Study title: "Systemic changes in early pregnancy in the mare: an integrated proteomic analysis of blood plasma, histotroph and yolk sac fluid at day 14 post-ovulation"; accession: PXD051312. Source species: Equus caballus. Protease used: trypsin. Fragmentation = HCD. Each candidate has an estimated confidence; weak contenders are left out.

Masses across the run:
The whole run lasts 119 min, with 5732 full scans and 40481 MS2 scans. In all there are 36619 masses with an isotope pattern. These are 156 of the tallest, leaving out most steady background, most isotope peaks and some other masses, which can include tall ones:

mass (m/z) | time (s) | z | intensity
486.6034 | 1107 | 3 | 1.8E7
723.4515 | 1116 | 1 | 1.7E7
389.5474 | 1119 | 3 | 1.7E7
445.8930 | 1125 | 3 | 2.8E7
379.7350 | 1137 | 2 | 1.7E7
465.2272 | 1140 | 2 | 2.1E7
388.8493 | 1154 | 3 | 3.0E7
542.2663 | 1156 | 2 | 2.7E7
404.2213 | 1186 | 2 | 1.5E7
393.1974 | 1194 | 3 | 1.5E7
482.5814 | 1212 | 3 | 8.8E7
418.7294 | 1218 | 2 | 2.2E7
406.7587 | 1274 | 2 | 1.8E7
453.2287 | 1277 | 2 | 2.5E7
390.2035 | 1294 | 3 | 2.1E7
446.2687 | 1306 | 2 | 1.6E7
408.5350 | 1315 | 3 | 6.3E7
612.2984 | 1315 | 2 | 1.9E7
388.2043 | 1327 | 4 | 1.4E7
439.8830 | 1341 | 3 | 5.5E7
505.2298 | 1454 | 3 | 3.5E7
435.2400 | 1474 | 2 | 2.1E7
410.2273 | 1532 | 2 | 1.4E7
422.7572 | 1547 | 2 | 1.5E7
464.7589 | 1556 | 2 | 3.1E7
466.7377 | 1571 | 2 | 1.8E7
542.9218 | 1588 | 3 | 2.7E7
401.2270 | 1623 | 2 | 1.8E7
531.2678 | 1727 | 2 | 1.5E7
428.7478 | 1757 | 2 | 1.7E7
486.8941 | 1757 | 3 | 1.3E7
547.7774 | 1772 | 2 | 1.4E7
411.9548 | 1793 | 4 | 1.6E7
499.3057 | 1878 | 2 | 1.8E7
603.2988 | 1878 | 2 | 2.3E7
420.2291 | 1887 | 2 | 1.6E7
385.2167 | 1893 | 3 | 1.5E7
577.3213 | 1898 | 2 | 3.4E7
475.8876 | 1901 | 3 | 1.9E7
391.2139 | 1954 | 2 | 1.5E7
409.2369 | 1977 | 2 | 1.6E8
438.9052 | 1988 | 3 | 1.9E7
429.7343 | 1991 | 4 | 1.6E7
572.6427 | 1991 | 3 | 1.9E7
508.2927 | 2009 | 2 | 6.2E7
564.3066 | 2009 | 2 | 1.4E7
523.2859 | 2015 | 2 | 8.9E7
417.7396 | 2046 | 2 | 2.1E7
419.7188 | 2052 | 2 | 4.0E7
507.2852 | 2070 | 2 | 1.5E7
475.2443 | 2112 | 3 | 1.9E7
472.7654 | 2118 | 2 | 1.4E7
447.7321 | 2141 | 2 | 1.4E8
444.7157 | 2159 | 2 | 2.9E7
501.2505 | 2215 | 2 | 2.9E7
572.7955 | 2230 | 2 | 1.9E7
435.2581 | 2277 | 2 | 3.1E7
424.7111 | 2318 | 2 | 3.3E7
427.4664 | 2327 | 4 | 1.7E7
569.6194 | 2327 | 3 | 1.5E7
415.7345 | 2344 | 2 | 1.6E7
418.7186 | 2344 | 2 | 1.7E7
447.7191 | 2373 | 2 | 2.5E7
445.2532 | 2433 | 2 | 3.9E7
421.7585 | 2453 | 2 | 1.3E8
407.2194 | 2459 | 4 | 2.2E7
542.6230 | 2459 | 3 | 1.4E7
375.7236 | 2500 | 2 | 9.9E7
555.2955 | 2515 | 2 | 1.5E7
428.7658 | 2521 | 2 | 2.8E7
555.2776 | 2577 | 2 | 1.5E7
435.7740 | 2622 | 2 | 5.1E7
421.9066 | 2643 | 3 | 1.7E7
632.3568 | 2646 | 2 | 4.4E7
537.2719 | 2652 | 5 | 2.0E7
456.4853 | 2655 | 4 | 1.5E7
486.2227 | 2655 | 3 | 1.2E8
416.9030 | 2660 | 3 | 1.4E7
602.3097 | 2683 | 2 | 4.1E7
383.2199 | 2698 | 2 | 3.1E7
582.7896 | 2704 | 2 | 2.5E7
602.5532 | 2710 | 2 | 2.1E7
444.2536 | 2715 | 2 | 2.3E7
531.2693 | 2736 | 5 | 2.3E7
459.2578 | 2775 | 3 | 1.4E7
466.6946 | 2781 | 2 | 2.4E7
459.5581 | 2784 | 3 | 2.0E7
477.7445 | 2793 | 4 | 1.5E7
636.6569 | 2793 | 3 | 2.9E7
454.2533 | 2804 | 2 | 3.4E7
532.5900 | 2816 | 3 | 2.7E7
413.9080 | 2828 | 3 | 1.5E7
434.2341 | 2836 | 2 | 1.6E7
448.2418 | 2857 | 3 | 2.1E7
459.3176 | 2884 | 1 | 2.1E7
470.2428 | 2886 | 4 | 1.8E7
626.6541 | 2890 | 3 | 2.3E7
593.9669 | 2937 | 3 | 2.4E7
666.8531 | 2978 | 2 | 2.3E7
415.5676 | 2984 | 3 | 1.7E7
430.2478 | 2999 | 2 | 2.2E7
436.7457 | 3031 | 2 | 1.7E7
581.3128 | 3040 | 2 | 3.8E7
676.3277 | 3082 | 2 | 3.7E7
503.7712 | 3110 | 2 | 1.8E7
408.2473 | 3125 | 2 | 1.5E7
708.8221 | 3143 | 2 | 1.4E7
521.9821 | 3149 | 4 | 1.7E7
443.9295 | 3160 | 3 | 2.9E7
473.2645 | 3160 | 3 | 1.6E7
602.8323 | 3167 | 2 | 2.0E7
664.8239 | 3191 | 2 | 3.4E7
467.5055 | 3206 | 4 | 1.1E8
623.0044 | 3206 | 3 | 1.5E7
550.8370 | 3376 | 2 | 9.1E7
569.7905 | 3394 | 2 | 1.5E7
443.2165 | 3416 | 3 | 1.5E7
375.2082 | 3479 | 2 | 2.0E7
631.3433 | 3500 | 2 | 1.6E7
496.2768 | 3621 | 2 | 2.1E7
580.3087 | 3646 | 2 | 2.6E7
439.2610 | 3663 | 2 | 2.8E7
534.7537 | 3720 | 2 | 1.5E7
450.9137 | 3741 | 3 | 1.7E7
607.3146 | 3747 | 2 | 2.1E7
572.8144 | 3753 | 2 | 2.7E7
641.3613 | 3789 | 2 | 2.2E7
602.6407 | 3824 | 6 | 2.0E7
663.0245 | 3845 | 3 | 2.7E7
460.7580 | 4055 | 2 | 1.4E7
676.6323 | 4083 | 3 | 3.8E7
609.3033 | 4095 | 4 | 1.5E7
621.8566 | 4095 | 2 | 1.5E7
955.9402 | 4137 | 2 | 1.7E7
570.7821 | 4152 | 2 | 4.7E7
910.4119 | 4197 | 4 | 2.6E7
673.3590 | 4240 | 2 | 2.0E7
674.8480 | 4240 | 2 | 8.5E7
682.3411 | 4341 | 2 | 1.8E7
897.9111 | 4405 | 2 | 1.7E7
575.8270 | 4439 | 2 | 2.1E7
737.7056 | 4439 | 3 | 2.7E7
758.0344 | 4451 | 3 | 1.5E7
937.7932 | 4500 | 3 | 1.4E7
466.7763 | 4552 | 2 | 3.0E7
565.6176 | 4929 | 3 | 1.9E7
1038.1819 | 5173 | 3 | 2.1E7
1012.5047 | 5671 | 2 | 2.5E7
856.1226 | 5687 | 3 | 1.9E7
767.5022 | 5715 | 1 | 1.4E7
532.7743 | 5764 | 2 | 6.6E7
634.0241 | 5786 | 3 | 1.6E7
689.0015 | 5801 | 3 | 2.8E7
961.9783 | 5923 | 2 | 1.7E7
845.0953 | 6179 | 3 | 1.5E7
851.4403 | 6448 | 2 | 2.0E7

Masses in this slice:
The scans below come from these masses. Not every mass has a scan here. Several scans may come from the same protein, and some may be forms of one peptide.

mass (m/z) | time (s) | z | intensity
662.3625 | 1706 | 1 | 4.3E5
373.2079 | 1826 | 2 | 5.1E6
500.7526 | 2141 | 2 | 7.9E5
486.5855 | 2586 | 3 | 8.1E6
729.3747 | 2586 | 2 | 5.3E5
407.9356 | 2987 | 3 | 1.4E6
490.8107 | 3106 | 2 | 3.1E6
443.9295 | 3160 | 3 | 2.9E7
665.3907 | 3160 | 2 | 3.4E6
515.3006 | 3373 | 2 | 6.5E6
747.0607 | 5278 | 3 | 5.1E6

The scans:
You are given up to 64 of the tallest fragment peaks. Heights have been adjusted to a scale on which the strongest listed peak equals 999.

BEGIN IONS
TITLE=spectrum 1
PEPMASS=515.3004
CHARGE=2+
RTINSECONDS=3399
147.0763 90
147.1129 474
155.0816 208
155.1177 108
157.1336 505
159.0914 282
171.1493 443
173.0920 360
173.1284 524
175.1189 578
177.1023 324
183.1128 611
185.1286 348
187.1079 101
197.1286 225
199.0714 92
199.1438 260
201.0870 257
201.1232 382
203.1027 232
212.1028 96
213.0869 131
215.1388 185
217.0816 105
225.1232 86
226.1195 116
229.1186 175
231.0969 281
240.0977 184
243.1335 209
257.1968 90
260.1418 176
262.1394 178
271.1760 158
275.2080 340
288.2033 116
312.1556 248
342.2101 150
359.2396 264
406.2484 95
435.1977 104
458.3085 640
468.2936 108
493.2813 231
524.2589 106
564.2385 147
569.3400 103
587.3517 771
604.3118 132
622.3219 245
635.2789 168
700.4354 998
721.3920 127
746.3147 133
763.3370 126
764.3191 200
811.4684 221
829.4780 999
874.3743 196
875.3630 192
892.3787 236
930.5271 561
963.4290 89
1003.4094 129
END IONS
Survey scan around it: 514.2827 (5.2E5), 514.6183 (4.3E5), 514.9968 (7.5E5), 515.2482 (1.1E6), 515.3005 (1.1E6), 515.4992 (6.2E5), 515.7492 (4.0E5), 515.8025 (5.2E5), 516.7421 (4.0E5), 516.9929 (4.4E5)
Peak identities: 829.48 y7, 700.44 y6, 587.35 y5, 458.31 y4, 183.11 b2-H2O, 175.12 y1, 930.53 y8, 173.13 a2, 157.13 internal-AL-CO, 201.12 b2, 185.13 internal-AL, 231.10 internal-TE, 359.24 y3, 312.16 b3-H2O, 203.10 internal-TE-CO, 811.47 y7-H2O, 243.13 internal-EL, 215.14 internal-EL-CO, 229.12 internal-EV, 271.18 y2-NH3, 342.21 y3-NH3, 213.09 internal-TE-H2O, 288.20 y2, 569.34 y5-H2O, 225.12 internal-EL-H2O
Likeliest peptide: VTELEVALR
Estimated confidence: confident
From: Keratin, type II cytoskeletal 8 (KRT8, F6WKL7) (or a close relative)

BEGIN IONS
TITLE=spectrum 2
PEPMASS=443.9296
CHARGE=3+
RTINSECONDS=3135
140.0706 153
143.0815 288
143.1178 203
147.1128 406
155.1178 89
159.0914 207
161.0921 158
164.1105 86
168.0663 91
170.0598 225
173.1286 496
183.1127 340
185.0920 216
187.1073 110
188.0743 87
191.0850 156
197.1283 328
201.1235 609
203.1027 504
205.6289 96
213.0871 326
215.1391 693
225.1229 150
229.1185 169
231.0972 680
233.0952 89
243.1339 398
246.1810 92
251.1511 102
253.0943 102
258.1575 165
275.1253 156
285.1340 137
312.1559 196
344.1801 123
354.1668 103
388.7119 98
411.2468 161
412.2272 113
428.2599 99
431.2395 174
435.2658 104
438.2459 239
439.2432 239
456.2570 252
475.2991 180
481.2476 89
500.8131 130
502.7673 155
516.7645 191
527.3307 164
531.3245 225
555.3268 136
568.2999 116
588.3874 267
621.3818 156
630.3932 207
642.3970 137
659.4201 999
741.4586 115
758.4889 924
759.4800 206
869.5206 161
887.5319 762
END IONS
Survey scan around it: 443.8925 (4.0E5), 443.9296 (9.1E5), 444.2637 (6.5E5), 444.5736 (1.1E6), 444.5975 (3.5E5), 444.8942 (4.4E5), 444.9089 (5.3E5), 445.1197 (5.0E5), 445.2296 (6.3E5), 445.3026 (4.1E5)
Relative to scan 1, the neutral mass is about 300.18 Da heavier. The peaks in common include scan 1's b2. Shifted by that mass: scan 1's y1 to 475.30 (y4 here), y2 to 588.39 (y5 here), y3 to 659.42 (y6 here), y4 to 758.49 (y7 here), y5 to 887.53 (y8 here).
Peak identities: 659.42 y6, 758.49 y7, 887.53 y8, 201.12 b2, 173.13 a2, 147.11 y1, 183.11 b2-H2O, 588.39 y5, 312.16 b3-H2O, 475.30 y4, 869.52 y8-H2O, 642.40 y6-NH3, 500.81 y9²⁺, 344.18 internal-TEL, 741.46 y7-NH3, 435.27 y8-H2O²⁺
Likeliest peptide: VTELEVALRTAK
Estimated confidence: confident
From: Keratin, type II cytoskeletal 8 (KRT8, F6WKL7) (or a close relative)

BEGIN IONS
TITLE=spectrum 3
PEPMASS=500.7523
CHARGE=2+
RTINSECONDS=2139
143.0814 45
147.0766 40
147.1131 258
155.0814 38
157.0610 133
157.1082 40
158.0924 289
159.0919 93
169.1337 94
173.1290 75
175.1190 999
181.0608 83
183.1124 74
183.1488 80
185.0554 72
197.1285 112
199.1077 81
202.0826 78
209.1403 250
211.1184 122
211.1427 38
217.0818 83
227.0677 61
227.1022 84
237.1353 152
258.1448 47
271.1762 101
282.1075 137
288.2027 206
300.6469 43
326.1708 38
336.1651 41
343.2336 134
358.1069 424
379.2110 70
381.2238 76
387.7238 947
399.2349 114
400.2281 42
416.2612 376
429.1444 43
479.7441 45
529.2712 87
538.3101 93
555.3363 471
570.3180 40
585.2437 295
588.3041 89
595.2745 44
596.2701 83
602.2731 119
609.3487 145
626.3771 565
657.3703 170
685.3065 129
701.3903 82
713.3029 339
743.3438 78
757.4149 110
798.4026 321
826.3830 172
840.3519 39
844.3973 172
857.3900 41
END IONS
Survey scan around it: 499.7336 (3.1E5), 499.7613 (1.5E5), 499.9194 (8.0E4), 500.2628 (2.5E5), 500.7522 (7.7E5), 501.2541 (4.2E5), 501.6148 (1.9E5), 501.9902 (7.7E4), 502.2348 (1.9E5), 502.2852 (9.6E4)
Peak identities: 175.12 y1, 387.72 y6²⁺, 626.38 y5-NH3, 555.34 y4-NH3, 358.11 b3, 416.26 y3, 713.30 b6, 585.24 b5, 158.09 y1-NH3, 288.20 y2, 826.38 b7, 685.31 a6, 399.23 y3-NH3, 757.41 y6-NH3, 271.18 y2-NH3, 379.21 y6-NH3²⁺, 227.07 b2, 429.14 b4, 157.11 y1-H2O
Likeliest peptide: [-17.0265]-QDMARQLR
Estimated confidence: confident
From: Keratin, type II cytoskeletal 8 (KRT8, F6WKL7) (or a close relative)

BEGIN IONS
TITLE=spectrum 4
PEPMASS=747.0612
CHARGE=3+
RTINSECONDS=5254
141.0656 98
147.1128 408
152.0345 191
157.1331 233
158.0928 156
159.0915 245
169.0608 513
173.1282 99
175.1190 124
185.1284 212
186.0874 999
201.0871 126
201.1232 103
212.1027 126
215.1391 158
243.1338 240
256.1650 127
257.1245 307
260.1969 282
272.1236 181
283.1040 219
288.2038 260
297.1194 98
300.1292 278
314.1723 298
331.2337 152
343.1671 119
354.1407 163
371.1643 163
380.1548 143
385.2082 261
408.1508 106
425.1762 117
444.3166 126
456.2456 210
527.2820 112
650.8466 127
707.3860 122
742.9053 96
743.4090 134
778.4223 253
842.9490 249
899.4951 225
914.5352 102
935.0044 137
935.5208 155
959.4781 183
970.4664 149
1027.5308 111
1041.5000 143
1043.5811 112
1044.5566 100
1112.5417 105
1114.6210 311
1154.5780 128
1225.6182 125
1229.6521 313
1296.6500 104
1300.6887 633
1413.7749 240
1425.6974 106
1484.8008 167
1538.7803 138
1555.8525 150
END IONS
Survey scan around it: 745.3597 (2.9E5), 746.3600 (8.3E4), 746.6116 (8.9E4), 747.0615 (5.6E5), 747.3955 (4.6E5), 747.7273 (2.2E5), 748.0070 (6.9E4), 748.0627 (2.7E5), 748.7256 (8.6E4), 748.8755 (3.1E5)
Peak identities: 186.09 b2, 1300.69 y12, 169.06 b2-NH3, 147.11 y1, 1229.65 y11, 1114.62 y10, 257.12 internal-NAA, 314.17 internal-ALE, 260.20 y2, 300.13 b3, 385.21 internal-AALE, 778.42 y15²⁺, 842.95 y16²⁺, 243.13 internal-LE, 1413.77 y13, 157.13 internal-AL-CO, 899.50 y17²⁺, 283.10 b3-NH3, 185.13 internal-AL, 272.12 internal-EAA, 1484.80 y14, 354.14 b4-NH3, 371.16 b4, 215.14 internal-LE-CO, 158.09 a2, 331.23 y3, 1555.85 y15, 935.00 y18²⁺, 743.41 y14²⁺ 13C, 256.17 internal-AAL, 650.85 y12²⁺, 444.32 y4, 201.09 internal-EA, 707.39 y13²⁺, 425.18 b5-NH3, 1043.58 y9, 1027.53 y20²⁺, 914.54 y8, 742.91 y14²⁺
Likeliest peptide: GQNAALEAAIADAEQRGELAIK
Estimated confidence: confident
From: Keratin, type II cytoskeletal 8 (KRT8, F6WKL7) (or a close relative)

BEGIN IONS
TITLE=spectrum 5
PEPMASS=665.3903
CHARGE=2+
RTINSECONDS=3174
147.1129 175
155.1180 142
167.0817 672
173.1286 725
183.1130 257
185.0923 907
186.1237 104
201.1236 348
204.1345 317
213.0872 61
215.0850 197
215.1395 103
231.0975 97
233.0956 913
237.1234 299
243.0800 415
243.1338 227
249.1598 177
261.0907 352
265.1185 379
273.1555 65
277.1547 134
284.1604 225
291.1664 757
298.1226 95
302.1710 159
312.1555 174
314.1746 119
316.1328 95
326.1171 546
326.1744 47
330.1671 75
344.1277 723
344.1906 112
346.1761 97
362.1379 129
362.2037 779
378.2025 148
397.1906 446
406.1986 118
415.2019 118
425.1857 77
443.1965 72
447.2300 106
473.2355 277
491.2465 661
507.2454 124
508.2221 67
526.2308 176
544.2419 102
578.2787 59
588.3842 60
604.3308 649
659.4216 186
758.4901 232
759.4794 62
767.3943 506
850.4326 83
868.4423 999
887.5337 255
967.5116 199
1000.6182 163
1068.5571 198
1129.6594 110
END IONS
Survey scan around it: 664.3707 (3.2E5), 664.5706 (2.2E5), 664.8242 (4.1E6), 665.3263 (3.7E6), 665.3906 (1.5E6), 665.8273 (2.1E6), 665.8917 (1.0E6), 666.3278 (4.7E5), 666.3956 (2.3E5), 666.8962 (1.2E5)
The same neutral mass as scan 2, at another charge. Shared peaks include that scan's b2, y1, y5, y6, y7 and y8.
Peak identities: 173.13 a2, 201.12 b2, 183.11 b2-H2O, 887.53 y8, 758.49 y7, 659.42 y6, 147.11 y1, 312.16 b3-H2O, 1000.62 y9, 302.17 a3, 1129.66 y10, 330.17 b3, 588.38 y5
Likeliest peptide: VTELEVALRTAK
Estimated confidence: confident
From: Keratin, type II cytoskeletal 8 (KRT8, F6WKL7) (or a close relative)
Likely also present: EMTVTYIEASGK, charge 2, m/z 664.82; its peaks: 204.13 y2, 261.09 b2, 291.17 y3, 362.14 b3, 362.20 y4, 491.25 y5, 604.33 y6, 767.39 y7, 868.44 y8, 967.51 y9, 1068.56 y10

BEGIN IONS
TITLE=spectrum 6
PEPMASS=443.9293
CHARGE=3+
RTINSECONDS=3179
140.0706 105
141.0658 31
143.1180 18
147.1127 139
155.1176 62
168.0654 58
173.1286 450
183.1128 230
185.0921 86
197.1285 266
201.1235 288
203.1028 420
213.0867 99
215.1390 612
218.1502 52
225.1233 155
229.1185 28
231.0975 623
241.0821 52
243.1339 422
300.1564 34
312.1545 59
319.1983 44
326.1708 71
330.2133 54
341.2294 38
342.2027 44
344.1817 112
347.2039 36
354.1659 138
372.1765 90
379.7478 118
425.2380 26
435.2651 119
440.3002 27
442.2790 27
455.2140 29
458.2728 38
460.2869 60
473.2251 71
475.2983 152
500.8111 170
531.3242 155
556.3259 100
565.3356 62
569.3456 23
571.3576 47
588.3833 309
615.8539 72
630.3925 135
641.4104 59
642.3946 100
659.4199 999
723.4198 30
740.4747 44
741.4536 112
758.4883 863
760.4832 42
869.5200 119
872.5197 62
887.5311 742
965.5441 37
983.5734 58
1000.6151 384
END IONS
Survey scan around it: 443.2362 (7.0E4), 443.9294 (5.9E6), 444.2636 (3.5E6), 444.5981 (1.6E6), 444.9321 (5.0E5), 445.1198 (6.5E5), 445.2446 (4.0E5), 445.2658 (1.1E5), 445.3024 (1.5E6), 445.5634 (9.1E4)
The same neutral mass as scan 5, at another charge and at about the same time. Shared peaks include that scan's b2, y1, y5, y6, y7, y8 and y9.
Peak identities: 659.42 y6, 758.49 y7, 887.53 y8, 231.10 internal-TE, 215.14 internal-EL-CO, 173.13 a2, 243.13 internal-EL, 203.10 internal-TE-CO, 1000.62 y9, 588.38 y5, 201.12 b2, 183.11 b2-H2O, 500.81 y9²⁺, 225.12 internal-EL-H2O, 475.30 y4, 147.11 y1, 354.17 internal-ELE-H2O, 435.27 y8-H2O²⁺, 869.52 y8-H2O, 379.75 y7²⁺, 344.18 internal-TEL, 642.39 y6-NH3, 556.33 y10-H2O²⁺, 213.09 internal-TE-H2O, 372.18 internal-ELE, 615.85 y11²⁺, 326.17 internal-TEL-H2O, 473.23 internal-TELE, 565.34 y10²⁺, 641.41 y6-H2O, 312.15 b3-H2O, 330.21 y6²⁺, 218.15 y2, 571.36 y5-NH3, 342.20 internal-LEV, 740.47 y7-H2O, 319.20 y3, 341.23 internal-ALR, 458.27 y4-NH3, 300.16 internal-EVA, 229.12 internal-EV, 442.28 internal-ALRT, 440.30 internal-VALR, 425.24 b4-H2O
Likeliest peptide: VTELEVALRTAK
Estimated confidence: confident
From: Keratin, type II cytoskeletal 8 (KRT8, F6WKL7) (or a close relative)

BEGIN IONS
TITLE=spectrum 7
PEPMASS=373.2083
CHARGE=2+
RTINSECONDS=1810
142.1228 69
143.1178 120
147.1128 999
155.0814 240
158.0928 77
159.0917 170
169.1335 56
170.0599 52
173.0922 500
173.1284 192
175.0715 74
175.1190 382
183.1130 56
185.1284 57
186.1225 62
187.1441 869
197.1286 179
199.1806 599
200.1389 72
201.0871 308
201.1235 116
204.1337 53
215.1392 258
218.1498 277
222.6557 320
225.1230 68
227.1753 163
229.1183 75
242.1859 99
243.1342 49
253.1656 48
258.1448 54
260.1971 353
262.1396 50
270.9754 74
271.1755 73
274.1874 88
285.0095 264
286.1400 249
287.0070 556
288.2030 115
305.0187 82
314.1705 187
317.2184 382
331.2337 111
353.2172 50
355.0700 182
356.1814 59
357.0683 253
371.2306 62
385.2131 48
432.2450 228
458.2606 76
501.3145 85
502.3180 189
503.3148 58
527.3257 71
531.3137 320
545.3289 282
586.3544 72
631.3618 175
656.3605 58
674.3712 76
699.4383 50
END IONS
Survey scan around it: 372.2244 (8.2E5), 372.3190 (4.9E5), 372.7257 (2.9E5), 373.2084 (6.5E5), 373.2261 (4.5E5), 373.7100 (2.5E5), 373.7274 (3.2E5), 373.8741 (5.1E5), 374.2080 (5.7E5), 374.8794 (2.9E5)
Peak identities: 147.11 y1, 173.09 a2, 317.22 y3, 260.20 y2, 201.09 b2, 545.33 y5, 286.14 internal-IDG, 432.25 y4, 314.17 b3, 242.19 y2-H2O, 674.37 y6, 656.36 y6-H2O
Likeliest peptide: AEIDGLK
Estimated confidence: confident
From: Keratin, type II cytoskeletal 8 (KRT8, F6WKL7) (or a close relative)

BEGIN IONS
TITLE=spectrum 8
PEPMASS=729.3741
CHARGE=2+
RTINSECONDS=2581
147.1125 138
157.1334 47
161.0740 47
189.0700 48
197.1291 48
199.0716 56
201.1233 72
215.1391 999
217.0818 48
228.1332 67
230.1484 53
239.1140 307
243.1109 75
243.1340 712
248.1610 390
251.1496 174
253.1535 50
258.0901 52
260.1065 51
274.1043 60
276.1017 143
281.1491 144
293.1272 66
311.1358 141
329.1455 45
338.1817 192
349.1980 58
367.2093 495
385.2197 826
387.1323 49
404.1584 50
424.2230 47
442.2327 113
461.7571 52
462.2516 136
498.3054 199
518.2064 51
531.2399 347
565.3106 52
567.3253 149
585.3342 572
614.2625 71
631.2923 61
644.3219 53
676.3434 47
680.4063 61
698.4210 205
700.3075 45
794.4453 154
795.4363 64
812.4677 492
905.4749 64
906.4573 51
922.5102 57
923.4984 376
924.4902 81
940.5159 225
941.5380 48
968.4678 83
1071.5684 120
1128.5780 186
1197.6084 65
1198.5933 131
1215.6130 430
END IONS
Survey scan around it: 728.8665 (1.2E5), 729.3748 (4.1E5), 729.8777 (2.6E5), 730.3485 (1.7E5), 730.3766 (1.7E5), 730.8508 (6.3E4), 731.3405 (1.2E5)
Peak identities: 215.14 a2, 385.22 y3, 243.13 b2, 585.33 y5, 367.21 y3-H2O, 812.47 y7, 1215.61 y11, 248.16 y2, 923.50 y8-NH3, 239.11 internal-HT, 940.52 y8, 698.42 y6, 498.31 y4, 338.18 internal-SIH, 1128.58 y10, 251.15 internal-IH, 794.45 y7-H2O, 567.33 y5-H2O, 276.10 internal-SGM, 147.11 y1, 462.25 y8-NH3²⁺, 1198.59 y11-NH3, 1071.57 y9, 243.11 internal-QN, 201.12 internal-LS, 228.13 internal-NL, 1197.61 y11-H2O, 795.44 y7-NH3, 680.41 y6-H2O, 274.10 internal-ESG, 922.51 y8-H2O, 199.07 internal-ES-H2O, 230.15 y2-H2O, 258.09 internal-SGM-H2O, 461.76 y8-H2O²⁺, 260.11 internal-MQ, 404.16 internal-SGMQ, 217.08 internal-ES, 189.07 internal-GM, 161.07 internal-GM-CO
Likeliest peptide: LESGMQNLSIHTK
Estimated confidence: confident
From: Keratin, type II cytoskeletal 8 (KRT8, F6WKL7) (or a close relative)

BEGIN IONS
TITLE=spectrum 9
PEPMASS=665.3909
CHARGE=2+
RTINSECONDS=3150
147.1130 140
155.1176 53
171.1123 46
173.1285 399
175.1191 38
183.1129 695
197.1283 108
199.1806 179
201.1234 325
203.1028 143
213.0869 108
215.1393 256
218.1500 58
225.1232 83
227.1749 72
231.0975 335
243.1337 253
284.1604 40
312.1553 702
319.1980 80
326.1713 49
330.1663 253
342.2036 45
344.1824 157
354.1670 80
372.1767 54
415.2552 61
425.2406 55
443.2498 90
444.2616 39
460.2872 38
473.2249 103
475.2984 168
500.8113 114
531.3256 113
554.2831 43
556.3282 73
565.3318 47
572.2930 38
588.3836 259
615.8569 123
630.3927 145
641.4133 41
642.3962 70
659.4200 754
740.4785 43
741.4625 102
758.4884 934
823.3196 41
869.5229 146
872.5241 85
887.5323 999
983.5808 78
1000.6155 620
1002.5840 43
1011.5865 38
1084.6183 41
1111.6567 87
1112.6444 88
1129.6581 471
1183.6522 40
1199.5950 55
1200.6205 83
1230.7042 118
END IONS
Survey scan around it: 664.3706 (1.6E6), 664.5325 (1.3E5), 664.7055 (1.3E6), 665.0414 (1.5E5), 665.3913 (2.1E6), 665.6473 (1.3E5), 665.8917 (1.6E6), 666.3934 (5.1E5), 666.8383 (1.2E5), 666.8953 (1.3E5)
Same neutral mass as scan 2, in a different charge state and at about the same time. Recurring here: scan 2's b2, y1, y4, y5, y6, y7, y8 and y9²⁺.
Peak identities: 887.53 y8, 758.49 y7, 659.42 y6, 312.16 b3-H2O, 183.11 b2-H2O, 1000.62 y9, 1129.66 y10, 173.13 a2, 231.10 internal-TE, 201.12 b2, 588.38 y5, 215.14 internal-EL-CO, 243.13 internal-EL, 330.17 b3, 475.30 y4, 344.18 internal-TEL, 869.52 y8-H2O, 203.10 internal-TE-CO, 147.11 y1, 615.86 y11²⁺, 1230.70 y11, 500.81 y9²⁺, 213.09 internal-TE-H2O, 473.22 internal-TELE, 741.46 y7-NH3, 443.25 b4, 1111.66 y10-H2O, 225.12 internal-EL-H2O, 354.17 internal-ELE-H2O, 319.20 y3, 983.58 y9-NH3, 556.33 y10-H2O²⁺, 642.40 y6-NH3, 415.26 a4, 218.15 y2, 425.24 b4-H2O, 372.18 internal-ELE, 326.17 internal-TEL-H2O, 565.33 y10²⁺, 171.11 internal-VA, 342.20 internal-LEV, 740.48 y7-H2O, 554.28 b5-H2O, 641.41 y6-H2O, 1011.59 b9, 572.29 b5
Likeliest peptide: VTELEVALRTAK
Estimated confidence: confident
From: Keratin, type II cytoskeletal 8 (KRT8, F6WKL7) (or a close relative)

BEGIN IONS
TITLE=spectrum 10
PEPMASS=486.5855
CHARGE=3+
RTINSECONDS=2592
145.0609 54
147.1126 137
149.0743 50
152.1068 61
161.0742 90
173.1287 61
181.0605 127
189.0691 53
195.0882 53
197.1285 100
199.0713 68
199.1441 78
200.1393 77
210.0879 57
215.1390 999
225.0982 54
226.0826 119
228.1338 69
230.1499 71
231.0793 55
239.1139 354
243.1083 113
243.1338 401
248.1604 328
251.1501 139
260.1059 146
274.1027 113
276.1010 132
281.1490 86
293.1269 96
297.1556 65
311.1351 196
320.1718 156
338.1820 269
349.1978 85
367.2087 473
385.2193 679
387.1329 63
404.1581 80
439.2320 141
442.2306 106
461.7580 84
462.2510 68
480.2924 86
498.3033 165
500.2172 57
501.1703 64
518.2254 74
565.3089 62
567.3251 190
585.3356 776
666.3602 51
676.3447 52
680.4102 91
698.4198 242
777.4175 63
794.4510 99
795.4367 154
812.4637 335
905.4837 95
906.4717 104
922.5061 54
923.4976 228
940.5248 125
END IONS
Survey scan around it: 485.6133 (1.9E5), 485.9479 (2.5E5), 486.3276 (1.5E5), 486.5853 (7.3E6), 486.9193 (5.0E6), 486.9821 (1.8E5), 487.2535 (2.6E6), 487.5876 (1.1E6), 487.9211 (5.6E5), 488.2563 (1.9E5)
Same neutral mass as scan 8, in a different charge state and at about the same time. Recurring here: that scan's y1, y2, y3, y4, y5, y6, y7 and y8.
Peak identities: 215.14 a2, 585.34 y5, 385.22 y3, 367.21 y3-H2O, 243.13 b2, 239.11 internal-HT, 812.46 y7, 248.16 y2, 338.18 internal-SIH, 698.42 y6, 923.50 y8-NH3, 567.33 y5-H2O, 498.30 y4, 320.17 internal-SIH-H2O, 795.44 y7-NH3, 260.11 internal-MQ, 439.23 internal-SIHT, 251.15 internal-IH, 147.11 y1, 276.10 internal-SGM, 940.52 y8, 243.11 internal-QN, 274.10 internal-ESG, 794.45 y7-H2O, 680.41 y6-H2O, 161.07 internal-GM-CO, 480.29 y4-H2O, 461.76 y8-H2O²⁺, 404.16 internal-SGMQ, 200.14 internal-NL-CO, 518.23 b5, 230.15 y2-H2O, 228.13 internal-NL, 462.25 y8-NH3²⁺, 500.22 b5-H2O, 145.06 internal-SG, 922.51 y8-H2O, 189.07 internal-GM
Likeliest peptide: LESGMQNLSIHTK
Estimated confidence: confident
From: Keratin, type II cytoskeletal 8 (KRT8, F6WKL7) (or a close relative)

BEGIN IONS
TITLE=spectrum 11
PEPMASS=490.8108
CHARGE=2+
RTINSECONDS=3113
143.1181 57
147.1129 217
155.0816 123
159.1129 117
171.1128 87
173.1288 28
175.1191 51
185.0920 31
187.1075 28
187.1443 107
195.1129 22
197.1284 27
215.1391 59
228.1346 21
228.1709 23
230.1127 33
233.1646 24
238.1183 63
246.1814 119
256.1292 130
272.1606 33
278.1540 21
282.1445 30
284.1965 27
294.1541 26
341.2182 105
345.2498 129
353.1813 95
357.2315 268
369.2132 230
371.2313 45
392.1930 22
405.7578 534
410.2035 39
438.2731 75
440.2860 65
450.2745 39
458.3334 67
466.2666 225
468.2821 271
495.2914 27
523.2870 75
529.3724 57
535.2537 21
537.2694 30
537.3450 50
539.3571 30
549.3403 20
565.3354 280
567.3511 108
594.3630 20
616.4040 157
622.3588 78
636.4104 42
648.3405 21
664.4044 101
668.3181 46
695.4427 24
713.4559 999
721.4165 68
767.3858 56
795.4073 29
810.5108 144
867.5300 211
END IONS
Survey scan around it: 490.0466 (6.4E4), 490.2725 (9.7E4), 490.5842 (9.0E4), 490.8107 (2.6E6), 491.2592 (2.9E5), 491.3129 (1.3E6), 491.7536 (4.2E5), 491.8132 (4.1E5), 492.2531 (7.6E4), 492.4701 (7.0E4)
Peak identities: 713.46 y7, 405.76 y8²⁺, 565.34 internal-PPSAIV, 468.28 internal-PSAIV, 357.23 y7²⁺, 369.21 internal-PSAI, 466.27 internal-PPSAI, 147.11 y1, 867.53 y9, 616.40 y6, 810.51 y8, 256.13 internal-PSA, 345.25 y3, 155.08 internal-GP, 246.18 y2, 567.35 internal-PSAIVV, 353.18 internal-PPSA, 171.11 b2, 523.29 b6, 458.33 y4, 238.12 internal-PSA-H2O, 529.37 y5, 143.12 a2, 371.23 internal-SAIV, 272.16 internal-SAI, 185.09 internal-PS, 282.14 internal-PPS, 495.29 a6, 284.20 internal-AIV, 695.44 y7-H2O, 228.17 y2-H2O, 195.11 internal-PP
Likeliest peptide: IGPPSAIVVK
Estimated confidence: confident
From: Keratin, type II cytoskeletal 8 (KRT8, F6WKL7) (or a close relative)

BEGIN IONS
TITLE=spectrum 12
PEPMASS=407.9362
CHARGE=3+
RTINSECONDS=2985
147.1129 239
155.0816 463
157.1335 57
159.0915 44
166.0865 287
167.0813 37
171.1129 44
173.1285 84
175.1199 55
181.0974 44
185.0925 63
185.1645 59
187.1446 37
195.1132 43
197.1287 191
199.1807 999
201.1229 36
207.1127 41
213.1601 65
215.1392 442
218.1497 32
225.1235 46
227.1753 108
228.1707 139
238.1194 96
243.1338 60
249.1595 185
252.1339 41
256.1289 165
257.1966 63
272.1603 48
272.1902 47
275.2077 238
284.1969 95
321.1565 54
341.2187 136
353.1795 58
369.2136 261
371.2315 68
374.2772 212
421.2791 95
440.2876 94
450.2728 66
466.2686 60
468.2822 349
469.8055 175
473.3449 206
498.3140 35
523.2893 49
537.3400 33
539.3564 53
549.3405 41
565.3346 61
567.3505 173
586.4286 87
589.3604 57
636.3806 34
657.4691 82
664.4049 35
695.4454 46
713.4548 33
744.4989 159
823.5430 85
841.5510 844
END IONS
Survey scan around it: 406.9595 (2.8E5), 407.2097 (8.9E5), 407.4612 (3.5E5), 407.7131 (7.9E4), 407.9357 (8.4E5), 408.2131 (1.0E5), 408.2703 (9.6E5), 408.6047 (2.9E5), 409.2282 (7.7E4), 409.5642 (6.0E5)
Peak identities: 199.18 a2, 841.55 y8, 155.08 internal-GP, 468.28 internal-PSAIV, 369.21 internal-PSAI, 147.11 y1, 275.21 y2, 374.28 y3, 473.34 y4, 469.81 y9²⁺, 567.35 internal-PSAIVV, 256.13 internal-PSA, 744.50 y7, 228.17 internal-VK, 227.18 b2, 238.12 internal-PSA-H2O, 284.20 b3, 421.28 y8²⁺, 586.43 y5, 823.54 y8-H2O, 657.47 y6, 371.23 internal-SAIV, 213.16 internal-IV, 185.09 internal-PS, 257.20 y2-H2O, 565.33 b6, 466.27 internal-PPSAI, 185.16 internal-IV-CO, 353.18 internal-PPSA, 272.16 internal-SAI, 171.11 internal-IG, 195.11 internal-PP, 252.13 internal-GPP, 167.08 internal-PS-H2O, 498.31 y10²⁺, 537.34 a6
Likeliest peptide: LIGPPSAIVVKK
Estimated confidence: confident
From: Keratin, type II cytoskeletal 8 (KRT8, F6WKL7) (or a close relative)

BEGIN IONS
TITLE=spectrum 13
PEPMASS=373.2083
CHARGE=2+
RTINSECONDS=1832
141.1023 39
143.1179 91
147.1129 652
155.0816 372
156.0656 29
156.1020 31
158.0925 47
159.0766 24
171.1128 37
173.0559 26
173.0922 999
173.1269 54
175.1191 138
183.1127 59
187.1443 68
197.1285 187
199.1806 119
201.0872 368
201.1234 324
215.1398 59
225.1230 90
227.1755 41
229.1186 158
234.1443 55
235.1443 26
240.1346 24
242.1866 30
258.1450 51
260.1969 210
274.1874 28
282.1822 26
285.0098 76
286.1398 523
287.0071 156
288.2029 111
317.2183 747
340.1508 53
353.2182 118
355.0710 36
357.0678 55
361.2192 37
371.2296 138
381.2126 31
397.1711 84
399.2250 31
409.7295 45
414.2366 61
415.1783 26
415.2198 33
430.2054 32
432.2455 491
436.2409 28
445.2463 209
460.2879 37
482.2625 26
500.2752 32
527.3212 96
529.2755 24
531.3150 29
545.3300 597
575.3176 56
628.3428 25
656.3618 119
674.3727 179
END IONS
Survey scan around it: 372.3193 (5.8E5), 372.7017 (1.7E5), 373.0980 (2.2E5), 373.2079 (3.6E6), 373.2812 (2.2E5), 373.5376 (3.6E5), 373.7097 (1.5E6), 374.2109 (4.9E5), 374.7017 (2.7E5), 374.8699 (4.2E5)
The same precursor as scan 7 and at about the same time. Recurring here: that scan's b2, y1, y2, y3, y4, y5 and y6.
Peak identities: 173.09 a2, 317.22 y3, 147.11 y1, 545.33 y5, 286.14 internal-IDG, 432.25 y4, 201.09 b2, 201.12 internal-ID-CO, 260.20 y2, 674.37 y6, 229.12 internal-ID, 656.36 y6-H2O, 527.32 y5-H2O, 143.12 internal-GL-CO, 414.24 y4-H2O, 171.11 internal-GL, 415.22 y4-NH3, 399.23 internal-IDGL, 242.19 y2-H2O, 173.06 internal-DG
Likeliest peptide: AEIDGLK
Estimated confidence: confident
From: Keratin, type II cytoskeletal 8 (KRT8, F6WKL7) (or a close relative)

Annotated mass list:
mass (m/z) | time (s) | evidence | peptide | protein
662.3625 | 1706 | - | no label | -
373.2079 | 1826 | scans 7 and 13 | AEIDGLK | KRT8 (or a close relative)
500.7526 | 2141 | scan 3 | [-17.0265]-QDMARQLR | KRT8 (or a close relative)
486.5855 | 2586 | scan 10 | LESGMQNLSIHTK | KRT8 (or a close relative)
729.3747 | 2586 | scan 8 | LESGMQNLSIHTK | KRT8 (or a close relative)
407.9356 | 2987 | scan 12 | LIGPPSAIVVKK | KRT8 (or a close relative)
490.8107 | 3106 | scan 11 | IGPPSAIVVK | KRT8 (or a close relative)
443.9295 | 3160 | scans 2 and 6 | VTELEVALRTAK | KRT8 (or a close relative)
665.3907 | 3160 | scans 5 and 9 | VTELEVALRTAK | KRT8 (or a close relative)
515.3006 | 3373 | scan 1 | VTELEVALR | KRT8 (or a close relative)
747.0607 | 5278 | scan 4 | GQNAALEAAIADAEQRGELAIK | KRT8 (or a close relative)

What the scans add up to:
- Scans 1, 2, 3, 4, 5, 6, 7, 8, 9, 10, 11, 12 and 13: 8 peptides of Keratin, type II cytoskeletal 8 (KRT8, F6WKL7). These scans cover residues 325-353, 359-378, 408-420 and 463-474 of its 492 residues.